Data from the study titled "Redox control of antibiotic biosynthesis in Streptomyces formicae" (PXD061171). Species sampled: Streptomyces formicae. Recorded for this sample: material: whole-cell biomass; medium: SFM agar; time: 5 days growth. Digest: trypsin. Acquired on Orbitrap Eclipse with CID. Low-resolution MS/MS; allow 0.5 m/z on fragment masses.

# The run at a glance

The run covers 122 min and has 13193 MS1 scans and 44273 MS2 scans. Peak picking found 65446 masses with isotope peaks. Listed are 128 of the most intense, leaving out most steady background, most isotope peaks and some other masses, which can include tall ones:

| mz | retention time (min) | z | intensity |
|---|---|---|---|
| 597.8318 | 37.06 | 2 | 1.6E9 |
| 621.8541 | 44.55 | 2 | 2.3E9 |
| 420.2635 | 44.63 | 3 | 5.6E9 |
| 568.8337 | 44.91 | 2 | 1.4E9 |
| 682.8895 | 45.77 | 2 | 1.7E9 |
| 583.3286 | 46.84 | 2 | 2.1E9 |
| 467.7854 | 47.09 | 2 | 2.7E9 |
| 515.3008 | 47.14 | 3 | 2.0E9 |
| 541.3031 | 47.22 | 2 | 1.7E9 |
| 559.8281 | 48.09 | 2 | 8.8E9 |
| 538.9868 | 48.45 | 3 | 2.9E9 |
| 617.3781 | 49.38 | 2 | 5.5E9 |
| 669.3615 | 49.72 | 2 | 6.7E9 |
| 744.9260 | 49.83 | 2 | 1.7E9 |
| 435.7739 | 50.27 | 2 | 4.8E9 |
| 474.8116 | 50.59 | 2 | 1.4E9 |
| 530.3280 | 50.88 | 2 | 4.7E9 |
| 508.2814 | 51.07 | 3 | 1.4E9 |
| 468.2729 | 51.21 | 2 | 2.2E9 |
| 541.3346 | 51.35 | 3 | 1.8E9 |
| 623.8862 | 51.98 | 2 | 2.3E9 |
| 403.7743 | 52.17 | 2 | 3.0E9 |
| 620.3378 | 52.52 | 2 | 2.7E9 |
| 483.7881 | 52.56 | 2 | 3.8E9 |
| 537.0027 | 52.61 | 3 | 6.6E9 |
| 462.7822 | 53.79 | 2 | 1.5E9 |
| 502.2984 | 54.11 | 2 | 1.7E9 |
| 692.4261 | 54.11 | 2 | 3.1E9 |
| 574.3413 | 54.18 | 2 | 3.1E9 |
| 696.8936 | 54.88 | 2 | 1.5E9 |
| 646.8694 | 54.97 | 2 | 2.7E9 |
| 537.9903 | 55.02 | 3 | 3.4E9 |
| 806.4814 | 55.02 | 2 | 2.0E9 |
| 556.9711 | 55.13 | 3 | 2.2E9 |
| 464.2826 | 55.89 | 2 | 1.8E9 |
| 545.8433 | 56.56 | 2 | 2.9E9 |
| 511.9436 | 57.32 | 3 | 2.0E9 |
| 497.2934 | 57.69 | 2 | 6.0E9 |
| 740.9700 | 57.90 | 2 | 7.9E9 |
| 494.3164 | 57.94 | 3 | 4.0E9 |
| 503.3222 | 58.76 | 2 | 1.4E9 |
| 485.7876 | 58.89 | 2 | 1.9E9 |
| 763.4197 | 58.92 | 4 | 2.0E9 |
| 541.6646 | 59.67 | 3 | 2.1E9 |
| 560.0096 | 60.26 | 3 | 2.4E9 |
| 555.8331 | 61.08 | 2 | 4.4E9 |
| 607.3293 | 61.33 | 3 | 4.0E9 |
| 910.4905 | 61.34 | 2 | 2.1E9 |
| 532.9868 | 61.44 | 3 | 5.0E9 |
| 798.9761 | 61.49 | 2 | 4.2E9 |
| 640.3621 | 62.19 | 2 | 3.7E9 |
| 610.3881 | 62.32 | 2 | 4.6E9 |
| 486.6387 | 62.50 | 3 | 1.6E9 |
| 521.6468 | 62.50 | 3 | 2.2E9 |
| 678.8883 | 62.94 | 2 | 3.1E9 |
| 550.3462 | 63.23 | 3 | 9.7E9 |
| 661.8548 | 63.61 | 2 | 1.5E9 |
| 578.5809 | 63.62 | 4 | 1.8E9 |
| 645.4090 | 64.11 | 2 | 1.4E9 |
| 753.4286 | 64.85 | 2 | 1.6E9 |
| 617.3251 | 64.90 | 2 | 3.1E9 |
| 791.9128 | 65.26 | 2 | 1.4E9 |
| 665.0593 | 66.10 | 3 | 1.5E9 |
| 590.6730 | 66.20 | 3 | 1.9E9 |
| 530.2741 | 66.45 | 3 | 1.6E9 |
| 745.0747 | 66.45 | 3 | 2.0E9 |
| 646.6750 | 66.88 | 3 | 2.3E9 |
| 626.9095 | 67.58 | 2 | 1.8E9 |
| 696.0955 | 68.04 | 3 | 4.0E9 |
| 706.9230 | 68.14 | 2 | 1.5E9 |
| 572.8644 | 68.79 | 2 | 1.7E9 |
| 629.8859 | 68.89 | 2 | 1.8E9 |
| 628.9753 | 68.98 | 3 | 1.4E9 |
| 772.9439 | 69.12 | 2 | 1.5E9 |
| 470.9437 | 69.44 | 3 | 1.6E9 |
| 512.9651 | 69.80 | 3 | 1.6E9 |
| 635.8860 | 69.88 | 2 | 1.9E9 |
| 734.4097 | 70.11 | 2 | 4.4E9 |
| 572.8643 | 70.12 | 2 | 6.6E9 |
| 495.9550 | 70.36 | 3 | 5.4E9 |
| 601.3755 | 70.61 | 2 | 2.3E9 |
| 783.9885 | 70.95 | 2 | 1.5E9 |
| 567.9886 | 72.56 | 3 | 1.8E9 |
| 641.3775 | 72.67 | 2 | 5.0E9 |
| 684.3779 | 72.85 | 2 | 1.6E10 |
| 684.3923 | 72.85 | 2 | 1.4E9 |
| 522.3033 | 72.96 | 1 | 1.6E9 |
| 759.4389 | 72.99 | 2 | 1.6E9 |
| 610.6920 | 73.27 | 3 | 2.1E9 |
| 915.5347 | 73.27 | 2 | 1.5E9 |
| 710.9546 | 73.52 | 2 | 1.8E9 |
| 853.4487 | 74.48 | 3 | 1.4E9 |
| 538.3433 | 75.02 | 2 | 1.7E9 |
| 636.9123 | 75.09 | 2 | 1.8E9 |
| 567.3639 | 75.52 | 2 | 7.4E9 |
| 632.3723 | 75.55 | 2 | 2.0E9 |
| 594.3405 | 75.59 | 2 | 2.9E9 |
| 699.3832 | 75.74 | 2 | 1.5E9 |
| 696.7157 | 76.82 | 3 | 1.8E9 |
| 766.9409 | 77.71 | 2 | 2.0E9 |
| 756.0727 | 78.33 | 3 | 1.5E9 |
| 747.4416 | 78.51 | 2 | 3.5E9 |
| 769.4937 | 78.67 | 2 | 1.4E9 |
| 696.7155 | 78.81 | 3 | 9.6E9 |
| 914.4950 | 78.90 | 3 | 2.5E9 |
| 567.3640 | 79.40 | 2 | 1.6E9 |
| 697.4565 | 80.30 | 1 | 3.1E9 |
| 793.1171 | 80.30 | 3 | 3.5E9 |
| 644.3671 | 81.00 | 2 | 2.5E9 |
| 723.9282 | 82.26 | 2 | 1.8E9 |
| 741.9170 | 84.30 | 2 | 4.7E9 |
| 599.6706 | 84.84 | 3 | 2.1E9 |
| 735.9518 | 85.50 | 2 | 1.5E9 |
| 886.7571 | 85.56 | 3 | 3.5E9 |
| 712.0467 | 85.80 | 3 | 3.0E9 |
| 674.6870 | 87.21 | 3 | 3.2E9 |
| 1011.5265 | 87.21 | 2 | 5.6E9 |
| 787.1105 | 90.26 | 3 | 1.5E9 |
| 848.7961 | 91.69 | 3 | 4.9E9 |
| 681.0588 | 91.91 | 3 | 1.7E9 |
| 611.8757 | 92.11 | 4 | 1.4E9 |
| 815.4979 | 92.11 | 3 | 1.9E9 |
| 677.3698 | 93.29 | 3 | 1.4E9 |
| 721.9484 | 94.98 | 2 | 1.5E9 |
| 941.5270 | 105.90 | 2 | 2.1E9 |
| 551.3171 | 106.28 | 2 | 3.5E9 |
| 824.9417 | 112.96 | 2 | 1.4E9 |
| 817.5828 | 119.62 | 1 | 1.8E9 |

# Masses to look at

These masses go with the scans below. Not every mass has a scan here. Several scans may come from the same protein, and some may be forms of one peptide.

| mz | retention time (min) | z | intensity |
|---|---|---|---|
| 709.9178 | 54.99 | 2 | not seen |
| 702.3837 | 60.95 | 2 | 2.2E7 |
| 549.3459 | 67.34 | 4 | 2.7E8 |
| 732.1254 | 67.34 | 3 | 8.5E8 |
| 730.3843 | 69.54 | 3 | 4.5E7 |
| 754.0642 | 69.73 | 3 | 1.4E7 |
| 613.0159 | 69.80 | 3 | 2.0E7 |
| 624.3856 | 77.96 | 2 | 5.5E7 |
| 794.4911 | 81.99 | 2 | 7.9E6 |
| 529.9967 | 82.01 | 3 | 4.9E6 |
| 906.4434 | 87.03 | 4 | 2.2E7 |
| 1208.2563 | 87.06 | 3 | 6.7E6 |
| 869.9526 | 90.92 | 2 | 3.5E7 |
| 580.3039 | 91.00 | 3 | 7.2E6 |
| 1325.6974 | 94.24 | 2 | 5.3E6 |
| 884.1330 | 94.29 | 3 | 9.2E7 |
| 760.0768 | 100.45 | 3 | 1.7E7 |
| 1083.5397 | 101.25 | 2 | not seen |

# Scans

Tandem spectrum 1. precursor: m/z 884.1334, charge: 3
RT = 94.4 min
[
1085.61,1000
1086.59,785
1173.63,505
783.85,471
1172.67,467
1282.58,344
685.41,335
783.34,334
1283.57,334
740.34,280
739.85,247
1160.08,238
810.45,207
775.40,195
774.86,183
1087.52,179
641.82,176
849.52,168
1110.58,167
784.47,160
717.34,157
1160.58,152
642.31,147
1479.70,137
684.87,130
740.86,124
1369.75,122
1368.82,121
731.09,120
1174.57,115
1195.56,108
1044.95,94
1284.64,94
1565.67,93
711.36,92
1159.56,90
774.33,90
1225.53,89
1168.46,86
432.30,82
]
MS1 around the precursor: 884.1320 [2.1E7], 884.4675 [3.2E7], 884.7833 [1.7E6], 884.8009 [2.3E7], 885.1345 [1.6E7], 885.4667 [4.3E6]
Annotated peaks:
432.30	y4
717.34	y7 +TAL
1085.61	y11
1172.67	y12 +S
1368.82	y14 +PV
684.87	y14++
711.36	b3 +(+304.21)-C(+57.02)FV
810.45	b4 +V
1168.46	b7 +DEN
1225.53	b8 +G
1282.58	b9 +G
641.82	b9++
740.34	b11++ +PV
1565.67	b12 +S
783.85	b12++
1160.08	b20++
1195.56	b21++ +A
731.09	b11-H2O++
774.33	b12-H2O++
1086.59	y11 isotope
1283.57	b9 isotope
1369.75	y14 isotope
Rank 1: (+304.21)-C(+57.02)FVVDENGGPVSPSAITALVASR (90%)
From: Phosphomannomutase (KY5_3193c, A0A291Q924)

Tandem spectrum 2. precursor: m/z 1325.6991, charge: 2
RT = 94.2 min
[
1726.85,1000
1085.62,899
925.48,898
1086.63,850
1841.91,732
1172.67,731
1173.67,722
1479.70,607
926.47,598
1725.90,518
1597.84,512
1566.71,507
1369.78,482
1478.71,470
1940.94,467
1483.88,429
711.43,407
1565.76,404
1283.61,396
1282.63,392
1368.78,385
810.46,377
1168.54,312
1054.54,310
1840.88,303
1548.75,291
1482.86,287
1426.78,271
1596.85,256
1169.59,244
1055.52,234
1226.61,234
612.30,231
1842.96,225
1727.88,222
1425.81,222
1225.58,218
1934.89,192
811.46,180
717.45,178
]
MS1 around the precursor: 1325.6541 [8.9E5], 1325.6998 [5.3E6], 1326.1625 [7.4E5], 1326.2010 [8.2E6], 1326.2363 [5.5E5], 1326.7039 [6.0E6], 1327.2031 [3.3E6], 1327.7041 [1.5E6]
Same neutral mass as scan 1, at another charge and at about the same time. The peaks in common include scan 1's b7, b8, b9, b12, y7, y11, y12 and y14.
Annotated peaks:
717.45	y7
1085.62	y11
1172.67	y12 +S
1368.78	y14 +PV
1425.81	y15 +G
1482.86	y16 +G
1596.85	y17 +N
1725.90	y18 +E
1840.88	y19 +D
612.30	b2 +(+304.21)-C(+57.02)F
711.43	b3 +V
810.46	b4 +V
925.48	b5 +D
1054.54	b6 +E
1168.54	b7 +N
1225.58	b8 +G
1282.63	b9 +G
1478.71	b11 +PV
1565.76	b12 +S
1548.75	b12-NH3
811.46	b4 isotope
926.47	b5 isotope
1055.52	b6 isotope
1169.59	b7 isotope
1283.61	b9 isotope
Rank 1: (+304.21)-C(+57.02)FVVDENGGPVSPSAITALVASR (99%)
From: Phosphomannomutase (KY5_3193c, A0A291Q924)

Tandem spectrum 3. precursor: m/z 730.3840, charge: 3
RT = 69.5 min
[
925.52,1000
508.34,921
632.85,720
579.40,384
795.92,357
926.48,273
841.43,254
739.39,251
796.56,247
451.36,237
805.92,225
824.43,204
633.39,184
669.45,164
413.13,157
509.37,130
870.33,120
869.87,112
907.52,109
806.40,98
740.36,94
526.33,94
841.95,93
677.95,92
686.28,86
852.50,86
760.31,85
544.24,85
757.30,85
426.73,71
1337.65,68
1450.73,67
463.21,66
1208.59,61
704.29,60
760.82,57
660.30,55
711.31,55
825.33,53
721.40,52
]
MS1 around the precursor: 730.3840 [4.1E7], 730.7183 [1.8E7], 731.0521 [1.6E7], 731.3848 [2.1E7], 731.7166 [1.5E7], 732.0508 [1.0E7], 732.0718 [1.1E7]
Annotated peaks:
451.36	y1 +K(+304.21)
508.34	y2 +G
579.40	y3 +A
739.39	y4 +C(+57.02)
852.50	y5 +L
426.73	y5++
632.85	y9++
711.31	b4
824.43	b5 +L
925.52	b6 +T
463.21	b6++
1208.59	b9 +PGE
1337.65	b10 +E
669.45	b10++
1450.73	b11 +L
805.92	b12++ +C(+57.02)
841.43	b13++ +A
870.33	b14++ +G
721.40	y4-H2O
907.52	b6-H2O
660.30	b10-H2O++
509.37	y2 isotope
740.36	y4 isotope
825.33	b5 isotope
926.48	b6 isotope
Rank 1: (+304.21)-YGADLTPGEELC(+57.02)AGK(+304.21) (99%)
From: Trypsin-like protease (KY5_1984c, A0A291Q5W9)

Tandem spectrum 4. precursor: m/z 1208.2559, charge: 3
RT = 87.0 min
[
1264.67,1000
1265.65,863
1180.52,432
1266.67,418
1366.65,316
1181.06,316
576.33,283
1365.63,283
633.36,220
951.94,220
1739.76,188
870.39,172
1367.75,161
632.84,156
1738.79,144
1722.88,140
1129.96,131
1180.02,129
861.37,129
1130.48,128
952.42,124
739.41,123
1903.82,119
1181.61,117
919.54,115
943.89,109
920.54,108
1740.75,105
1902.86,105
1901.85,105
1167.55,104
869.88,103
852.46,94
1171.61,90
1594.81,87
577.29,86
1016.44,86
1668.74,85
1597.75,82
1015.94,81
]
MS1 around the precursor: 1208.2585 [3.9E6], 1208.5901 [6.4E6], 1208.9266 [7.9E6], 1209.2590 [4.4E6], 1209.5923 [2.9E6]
Relative to scan 3, this peptide measures about 1433.62 Da heavier. Shared peaks include that scan's y4, y5 and y9++.
Annotated peaks:
739.41	y4
852.46	y5 +L
1167.55	y8 +GEE
1264.67	y9 +P
632.84	y9++
1365.63	y10 +T
861.37	y14++
576.33	b3 +(+304.21)-ATV
919.54	b6 +PFV
1738.79	b14
870.39	b14++
1901.85	b15 +Y
951.94	b15++
1015.94	b17++ +GA
1129.96	b19++ +DL
1180.52	b20++ +T
577.29	b3 isotope
1265.65	y9 isotope
1739.76	b14 isotope
1902.86	b15 isotope
Rank 1: (+304.21)-ATVPFVSDADC(+57.02)EAAYGADLTPGEELC(+57.02)AGK(+304.21) (90%)
From: Trypsin-like protease (KY5_1984c, A0A291Q5W9)

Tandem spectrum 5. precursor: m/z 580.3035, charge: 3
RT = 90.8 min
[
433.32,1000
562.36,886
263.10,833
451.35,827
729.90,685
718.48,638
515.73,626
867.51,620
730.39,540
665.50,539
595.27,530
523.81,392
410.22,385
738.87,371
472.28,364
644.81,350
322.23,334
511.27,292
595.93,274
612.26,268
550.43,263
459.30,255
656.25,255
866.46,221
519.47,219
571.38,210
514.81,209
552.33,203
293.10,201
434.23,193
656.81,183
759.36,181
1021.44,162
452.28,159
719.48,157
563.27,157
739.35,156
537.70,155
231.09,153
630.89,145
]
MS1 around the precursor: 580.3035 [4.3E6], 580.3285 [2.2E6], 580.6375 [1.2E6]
Annotated peaks:
263.10	y2 +PF
410.22	y3 +F
1021.44	y9
718.48	b5
665.50	b11++
738.87	b12++ +F
656.25	b11-H2O++
729.90	b12-H2O++
719.48	b5 isotope
Rank 1: (+304.21)-VVGGTPAEQGEFPF (80%) or other (20%)
From: Trypsin-like protease (KY5_1984c, A0A291Q5W9), if the peptide is right

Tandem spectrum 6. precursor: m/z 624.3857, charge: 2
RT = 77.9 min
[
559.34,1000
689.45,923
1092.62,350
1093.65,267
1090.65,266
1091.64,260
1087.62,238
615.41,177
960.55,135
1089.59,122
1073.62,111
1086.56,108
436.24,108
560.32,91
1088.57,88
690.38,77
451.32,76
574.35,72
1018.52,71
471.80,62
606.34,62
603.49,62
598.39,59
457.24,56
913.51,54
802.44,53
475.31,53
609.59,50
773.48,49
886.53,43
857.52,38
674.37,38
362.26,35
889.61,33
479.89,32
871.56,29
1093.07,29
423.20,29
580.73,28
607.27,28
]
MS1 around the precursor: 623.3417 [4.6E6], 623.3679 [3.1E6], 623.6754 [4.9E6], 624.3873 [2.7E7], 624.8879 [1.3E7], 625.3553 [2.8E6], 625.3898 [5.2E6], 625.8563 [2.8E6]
Annotated peaks:
559.34	y5
674.37	y6 +D
773.48	y7 +V
886.53	y8 +L
362.26	b1 +(+304.21)-G
475.31	b2 +L
574.35	b3 +V
689.45	b4 +D
802.44	b5 +L
889.61	b6 +S
960.55	b7 +A
1073.62	b8 +I
457.24	b2-H2O
871.56	b6-H2O
615.41	p-H2O++
560.32	y5 isotope
690.38	b4 isotope
Rank 1: (+304.21)-GLVDLSAIR (99%)
From: Phosphomannomutase (KY5_3193c, A0A291Q924)

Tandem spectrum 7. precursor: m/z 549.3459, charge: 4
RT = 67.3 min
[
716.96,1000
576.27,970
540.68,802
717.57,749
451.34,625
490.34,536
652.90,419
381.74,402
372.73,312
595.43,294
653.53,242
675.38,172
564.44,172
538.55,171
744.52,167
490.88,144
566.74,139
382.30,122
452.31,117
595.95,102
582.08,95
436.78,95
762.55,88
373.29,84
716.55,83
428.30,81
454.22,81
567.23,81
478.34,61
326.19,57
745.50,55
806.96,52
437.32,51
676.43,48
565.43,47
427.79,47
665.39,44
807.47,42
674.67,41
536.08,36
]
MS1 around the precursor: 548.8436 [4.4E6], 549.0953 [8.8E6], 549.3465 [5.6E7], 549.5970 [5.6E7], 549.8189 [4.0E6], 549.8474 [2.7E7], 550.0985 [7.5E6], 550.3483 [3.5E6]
Annotated peaks:
451.34	y1 +K(+304.21)
564.44	y2 +L
665.39	y3 +T
762.55	y4 +P
381.74	y4++
490.34	b3++ +(+304.21)-LEK(+304.21)
595.43	b5++ +PI
652.90	b6++ +D
716.96	b7++ +Q
744.52	y4-H2O
452.31	y1 isotope
565.43	y2 isotope
Rank 1: (+304.21)-LEK(+304.21)PIDQPTLK(+304.21) (99%)
From: Trypsin-like protease (KY5_1984c, A0A291Q5W9)

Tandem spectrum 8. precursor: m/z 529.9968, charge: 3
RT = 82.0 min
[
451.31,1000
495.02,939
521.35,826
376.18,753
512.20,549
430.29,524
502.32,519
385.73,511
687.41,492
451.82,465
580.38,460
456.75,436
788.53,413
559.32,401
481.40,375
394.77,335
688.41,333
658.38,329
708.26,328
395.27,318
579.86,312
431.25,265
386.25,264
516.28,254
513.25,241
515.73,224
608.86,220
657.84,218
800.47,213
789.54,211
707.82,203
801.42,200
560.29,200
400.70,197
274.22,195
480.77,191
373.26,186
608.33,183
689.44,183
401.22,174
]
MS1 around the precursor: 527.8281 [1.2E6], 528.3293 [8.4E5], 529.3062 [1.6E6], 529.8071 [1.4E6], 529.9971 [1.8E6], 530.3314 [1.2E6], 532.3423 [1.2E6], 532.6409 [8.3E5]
Annotated peaks:
274.22	y2 +VR
373.26	y3 +V
430.29	y4 +G
559.32	y5 +E
687.41	y6 +Q
800.47	y7 +I
400.70	y7++
788.53	b5
451.31	b6++ +I
515.73	b7++ +Q
579.86	b8++ +E
608.86	b9++ +G
658.38	b10++ +V
707.82	b11++ +V
560.29	y5 isotope
789.54	b5 isotope
Rank 1: (+304.21)-LAVTVIQEGVVR (99%)
From: Acyl-CoA thioesterase 2 (KY5_2913c, A0A291Q879)

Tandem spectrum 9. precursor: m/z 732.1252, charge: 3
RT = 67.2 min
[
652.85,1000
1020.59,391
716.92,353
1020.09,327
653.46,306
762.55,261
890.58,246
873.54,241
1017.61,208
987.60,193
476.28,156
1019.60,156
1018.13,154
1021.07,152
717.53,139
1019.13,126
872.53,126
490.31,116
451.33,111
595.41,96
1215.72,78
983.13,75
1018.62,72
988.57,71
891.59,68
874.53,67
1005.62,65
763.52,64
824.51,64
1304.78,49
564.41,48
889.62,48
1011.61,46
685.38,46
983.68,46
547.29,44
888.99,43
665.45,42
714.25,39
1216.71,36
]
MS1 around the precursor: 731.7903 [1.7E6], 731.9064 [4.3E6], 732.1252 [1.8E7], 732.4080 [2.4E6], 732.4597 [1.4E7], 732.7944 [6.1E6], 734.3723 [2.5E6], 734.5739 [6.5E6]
The same neutral mass as scan 7, at another charge and at about the same time. Shared peaks include that scan's b3++, b5++, b6++, b7++, y1, y2, y3 and y4.
Annotated peaks:
451.33	y1 +K(+304.21)
564.41	y2 +L
665.45	y3 +T
762.55	y4 +P
890.58	y5 +Q
1005.62	y6 +D
1215.72	y8 +PI
824.51	y9++ +K(+304.21)
888.99	y10++ +E
490.31	b3++ +(+304.21)-LEK(+304.21)
595.41	b5++ +PI
1304.78	b6 +D
652.85	b6++
716.92	b7++ +Q
873.54	y5-NH3
987.60	y6-H2O
872.53	b10++ or y5-H2O
763.52	y4 isotope
874.53	y5-NH3 isotope
891.59	y5 isotope
988.57	y6-H2O isotope
1216.71	y8 isotope
Rank 1: (+304.21)-LEK(+304.21)PIDQPTLK(+304.21) (99%)
From: Trypsin-like protease (KY5_1984c, A0A291Q5W9)

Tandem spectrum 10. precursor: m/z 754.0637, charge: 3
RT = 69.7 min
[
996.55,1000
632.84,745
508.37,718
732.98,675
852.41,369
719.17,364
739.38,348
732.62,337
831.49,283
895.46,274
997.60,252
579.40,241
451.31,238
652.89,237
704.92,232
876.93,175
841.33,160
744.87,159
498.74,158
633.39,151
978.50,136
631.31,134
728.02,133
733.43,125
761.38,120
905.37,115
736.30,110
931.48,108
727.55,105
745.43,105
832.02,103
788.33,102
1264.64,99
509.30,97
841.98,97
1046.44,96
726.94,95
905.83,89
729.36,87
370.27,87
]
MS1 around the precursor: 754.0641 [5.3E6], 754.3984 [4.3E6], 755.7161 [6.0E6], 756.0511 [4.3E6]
Compared with scan 3, this peptide measures about 71.04 Da heavier. Recurring here: that scan's y1, y2, y3, y4, y5 and y9++. Shifted by that mass, divided by the ion's charge: that scan's b5 to 895.46 (b6 here), b6 to 996.55 (b7 here), b6++ to 498.74 (b7++ here), b10++ to 704.92 (b11++ here), b12++ to 841.33 (b13++ here).
Annotated peaks:
451.31	y1 +K(+304.21)
508.37	y2 +G
579.40	y3 +A
739.38	y4 +C(+57.02)
370.27	y4++
852.41	y5 +L
1264.64	y9
632.84	y9++
895.46	b6
996.55	b7 +T
498.74	b7++
704.92	b11++
761.38	b12++ +L
841.33	b13++ +C(+57.02)
876.93	b14++ +A
905.37	b15++ +G
978.50	b7-H2O
631.31	b10-H2O++
509.30	y2 isotope
997.60	b7 isotope
Rank 1: (+304.21)-AYGADLTPGEELC(+57.02)AGK(+304.21) (90%)
From: Trypsin-like protease (KY5_1984c, A0A291Q5W9)

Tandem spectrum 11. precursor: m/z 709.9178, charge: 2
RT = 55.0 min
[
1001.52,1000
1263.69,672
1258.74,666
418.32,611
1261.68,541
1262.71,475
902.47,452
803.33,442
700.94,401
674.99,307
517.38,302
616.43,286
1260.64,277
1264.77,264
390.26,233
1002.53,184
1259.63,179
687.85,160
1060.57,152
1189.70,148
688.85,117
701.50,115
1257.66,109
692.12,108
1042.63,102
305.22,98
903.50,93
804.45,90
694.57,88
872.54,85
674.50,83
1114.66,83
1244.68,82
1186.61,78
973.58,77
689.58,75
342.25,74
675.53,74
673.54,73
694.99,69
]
Annotated peaks:
803.33	y9
902.47	y10 +V
1001.52	y11 +V
418.32	b1 +(+304.21)-I
517.38	b2 +V
616.43	b3 +V
673.54	b4 +G
872.54	b7 +GAA
973.58	b8 +T
1060.57	b9 +S
1244.68	b11 +PS
342.25	y3-NH3
1042.63	b9-H2O
390.26	a1
700.94	p-H2O++
804.45	y9 isotope
903.50	y10 isotope
1002.53	y11 isotope
Rank 1: (+304.21)-IVVGGAATSPSR (99%)
From: Long-chain-fatty-acid--CoA ligase (KY5_6449, A0A291QIV8)

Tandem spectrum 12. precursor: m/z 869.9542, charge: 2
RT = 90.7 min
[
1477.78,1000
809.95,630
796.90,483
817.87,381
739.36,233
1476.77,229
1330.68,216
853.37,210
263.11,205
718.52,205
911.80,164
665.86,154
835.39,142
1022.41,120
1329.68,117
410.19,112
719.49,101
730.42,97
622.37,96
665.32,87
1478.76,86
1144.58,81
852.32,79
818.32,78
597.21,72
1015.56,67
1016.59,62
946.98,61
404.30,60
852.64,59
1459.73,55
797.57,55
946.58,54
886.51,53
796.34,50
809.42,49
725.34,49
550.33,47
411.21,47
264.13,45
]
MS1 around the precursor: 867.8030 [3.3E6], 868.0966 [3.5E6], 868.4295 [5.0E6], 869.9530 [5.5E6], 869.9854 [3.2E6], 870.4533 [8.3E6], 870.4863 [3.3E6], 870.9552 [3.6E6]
Annotated peaks:
263.11	y2 +PF
410.19	y3 +F
853.37	y7
404.30	b1 +(+304.21)-V
718.52	b5
886.51	b7 +PA
1015.56	b8 +E
1329.68	b11 +QGE
1476.77	b12 +F
835.39	y7-H2O
797.57	b6-H2O
1459.73	b12-NH3
719.49	b5 isotope
Rank 1: (+304.21)-VVGGTPAEQGEFPF (85%) or other (15%)
From: Trypsin-like protease (KY5_1984c, A0A291Q5W9)

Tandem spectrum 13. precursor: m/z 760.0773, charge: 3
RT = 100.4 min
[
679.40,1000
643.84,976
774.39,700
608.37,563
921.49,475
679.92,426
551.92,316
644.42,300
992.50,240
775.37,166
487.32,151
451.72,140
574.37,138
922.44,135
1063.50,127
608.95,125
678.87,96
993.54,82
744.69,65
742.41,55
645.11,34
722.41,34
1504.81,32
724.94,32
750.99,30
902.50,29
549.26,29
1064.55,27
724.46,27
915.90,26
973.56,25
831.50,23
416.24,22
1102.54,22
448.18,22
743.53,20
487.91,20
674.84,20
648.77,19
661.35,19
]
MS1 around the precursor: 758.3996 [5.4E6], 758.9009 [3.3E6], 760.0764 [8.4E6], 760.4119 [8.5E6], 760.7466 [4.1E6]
Annotated peaks:
448.18	y3 +C(+57.02)LR
549.26	y4 +T
774.39	y6 +PQ
921.49	y7 +F
992.50	y8 +A
1063.50	y9 +A
724.46	y13++
831.50	b6
416.24	b6++
902.50	b7 +A
451.72	b7++
973.56	b8 +A
487.32	b8++
1102.54	b9 +E
551.92	b9++
608.37	b10++ +I
643.84	b11++ +A
679.40	b12++ +A
1504.81	b13 +F
915.90	b16++ +PQT
775.37	y6 isotope
922.44	y7 isotope
993.54	y8 isotope
1064.55	y9 isotope
Rank 1: (+304.21)-AAAEALAAEIAAFPQTC(+57.02)LR (99%)
From: Enoyl-CoA hydratase (KY5_1887c, A0A291Q5Y6)

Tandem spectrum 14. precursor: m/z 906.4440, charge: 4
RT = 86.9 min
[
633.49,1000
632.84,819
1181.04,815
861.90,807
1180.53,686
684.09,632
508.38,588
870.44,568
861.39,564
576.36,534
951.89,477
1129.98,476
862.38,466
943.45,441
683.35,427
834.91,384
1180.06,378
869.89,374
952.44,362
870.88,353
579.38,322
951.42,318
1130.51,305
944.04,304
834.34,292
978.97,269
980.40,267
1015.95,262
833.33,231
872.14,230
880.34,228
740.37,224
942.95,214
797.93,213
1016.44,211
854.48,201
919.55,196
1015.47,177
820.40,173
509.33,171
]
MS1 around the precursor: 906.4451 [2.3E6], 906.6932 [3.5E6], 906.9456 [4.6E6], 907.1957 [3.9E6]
The same neutral mass as scan 4, in a different charge state and at about the same time. Shared peaks include scan 4's b3, b6, b15++, b17++, b19++ and b20++.
Annotated peaks:
508.38	y2 +GK(+304.21)
579.38	y3 +A
861.90	y14++
943.45	y15++ +Y
978.97	y16++ +A
576.36	b3 +(+304.21)-ATV
820.40	b5 +PF
919.55	b6 +V
869.89	b14++
951.89	b15++ +Y
980.40	b16++ +G
1015.95	b17++ +A
1129.98	b19++ +DL
1180.53	b20++ +T
834.34	y5-H2O or b13++
509.33	y2 isotope
Rank 1: (+304.21)-ATVPFVSDADC(+57.02)EAAYGADLTPGEELC(+57.02)AGK(+304.21) (90%)
From: Trypsin-like protease (KY5_1984c, A0A291Q5W9)

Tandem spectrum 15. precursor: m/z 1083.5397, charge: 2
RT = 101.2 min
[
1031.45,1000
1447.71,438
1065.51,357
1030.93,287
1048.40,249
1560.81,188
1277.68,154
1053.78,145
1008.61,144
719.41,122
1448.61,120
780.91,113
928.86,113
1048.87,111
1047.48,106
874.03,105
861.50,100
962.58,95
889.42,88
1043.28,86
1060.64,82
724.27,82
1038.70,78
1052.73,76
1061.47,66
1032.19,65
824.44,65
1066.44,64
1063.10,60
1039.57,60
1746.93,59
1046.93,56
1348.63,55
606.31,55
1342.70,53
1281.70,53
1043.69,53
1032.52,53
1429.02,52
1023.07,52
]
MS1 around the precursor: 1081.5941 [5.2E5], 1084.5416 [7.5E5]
Annotated peaks:
606.31	y6
719.41	y7 +L
889.42	y9 +AV
1342.70	y14
824.44	b5
1277.68	b10
1348.63	b11 +A
1447.71	b12 +V
1560.81	b13 +L
1746.93	b14 +W
1008.61	a7
1448.61	b12 isotope
Rank 1: (+304.21)-AFDADPDAAVAVLWGEGGT (90%)
From: Enoyl-CoA hydratase (KY5_1887c, A0A291Q5Y6)

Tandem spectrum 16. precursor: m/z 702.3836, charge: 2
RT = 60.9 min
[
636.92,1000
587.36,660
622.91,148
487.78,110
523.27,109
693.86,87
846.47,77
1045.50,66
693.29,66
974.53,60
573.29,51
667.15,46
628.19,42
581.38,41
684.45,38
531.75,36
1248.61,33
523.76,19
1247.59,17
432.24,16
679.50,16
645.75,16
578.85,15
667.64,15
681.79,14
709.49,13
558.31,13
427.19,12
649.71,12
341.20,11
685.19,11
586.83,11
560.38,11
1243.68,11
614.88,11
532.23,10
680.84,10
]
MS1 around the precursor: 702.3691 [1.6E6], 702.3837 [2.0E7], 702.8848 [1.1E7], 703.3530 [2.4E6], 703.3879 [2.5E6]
Annotated peaks:
581.38	b2 +(+304.21)-FE
846.47	b4 +QH
974.53	b5 +Q
487.78	b5++
1045.50	b6 +A
523.27	b6++
587.36	b7++ +Q
636.92	b8++ +V
693.29	p-H2O++
Rank 1: (+304.21)-FEQHQAQVI (99%)
From: Small ribosomal subunit protein bS1 (KY5_1952c, A0A291Q595)

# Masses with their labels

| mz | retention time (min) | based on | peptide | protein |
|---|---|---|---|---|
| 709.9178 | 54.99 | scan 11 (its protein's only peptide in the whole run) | (+304.21)-IVVGGAATSPSR | Long-chain-fatty-acid--CoA ligase (A0A291QIV8) (rests on one peptide) |
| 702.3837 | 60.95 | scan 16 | (+304.21)-FEQHQAQVI | Small ribosomal subunit protein bS1 (A0A291Q595) |
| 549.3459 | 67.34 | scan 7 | (+304.21)-LEK(+304.21)PIDQPTLK(+304.21) | Trypsin-like protease (A0A291Q5W9) |
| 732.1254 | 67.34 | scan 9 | (+304.21)-LEK(+304.21)PIDQPTLK(+304.21) | Trypsin-like protease (A0A291Q5W9) |
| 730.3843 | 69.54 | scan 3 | (+304.21)-YGADLTPGEELC(+57.02)AGK(+304.21) | Trypsin-like protease (A0A291Q5W9) |
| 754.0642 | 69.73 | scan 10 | (+304.21)-AYGADLTPGEELC(+57.02)AGK(+304.21) | Trypsin-like protease (A0A291Q5W9) |
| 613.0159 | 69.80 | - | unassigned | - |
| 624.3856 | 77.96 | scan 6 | (+304.21)-GLVDLSAIR | Phosphomannomutase (A0A291Q924) |
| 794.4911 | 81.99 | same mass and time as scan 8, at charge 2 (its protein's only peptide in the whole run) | (+304.21)-LAVTVIQEGVVR | Acyl-CoA thioesterase 2 (A0A291Q879) (rests on one peptide) |
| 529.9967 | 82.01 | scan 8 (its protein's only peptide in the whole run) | (+304.21)-LAVTVIQEGVVR | Acyl-CoA thioesterase 2 (A0A291Q879) (rests on one peptide) |
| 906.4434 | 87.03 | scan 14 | (+304.21)-ATVPFVSDADC(+57.02)EAAYGADLTPGEELC(+57.02)AGK(+304.21) | Trypsin-like protease (A0A291Q5W9) |
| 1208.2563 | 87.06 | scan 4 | (+304.21)-ATVPFVSDADC(+57.02)EAAYGADLTPGEELC(+57.02)AGK(+304.21) | Trypsin-like protease (A0A291Q5W9) |
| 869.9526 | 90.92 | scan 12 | (+304.21)-VVGGTPAEQGEFPF | Trypsin-like protease (A0A291Q5W9) |
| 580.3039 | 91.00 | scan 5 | (+304.21)-VVGGTPAEQGEFPF (uncertain) | Trypsin-like protease (A0A291Q5W9), if the peptide is right |
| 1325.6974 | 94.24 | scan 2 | (+304.21)-C(+57.02)FVVDENGGPVSPSAITALVASR | Phosphomannomutase (A0A291Q924) |
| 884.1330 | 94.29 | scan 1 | (+304.21)-C(+57.02)FVVDENGGPVSPSAITALVASR | Phosphomannomutase (A0A291Q924) |
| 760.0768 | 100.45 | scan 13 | (+304.21)-AAAEALAAEIAAFPQTC(+57.02)LR | Enoyl-CoA hydratase (A0A291Q5Y6) |
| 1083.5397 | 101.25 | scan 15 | (+304.21)-AFDADPDAAVAVLWGEGGT | Enoyl-CoA hydratase (A0A291Q5Y6) |

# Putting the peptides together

- Scans 1, 2 and 6: 2 peptides of Phosphomannomutase (KY5_3193c, A0A291Q924). These scans cover residues 164-172 and 249-271 of its 454 residues.
- Scans 3, 4, 7, 9, 10, 12 and 14: 5 peptides of Trypsin-like protease (KY5_1984c, A0A291Q5W9). These scans cover residues 55-68, 142-152 and 185-213 of its 277 residues. Scan 5 may belong here too.
- Scans 13 and 15: 2 peptides of Enoyl-CoA hydratase (KY5_1887c, A0A291Q5Y6). These scans cover residues 39-57 and 184-202 of its 255 residues.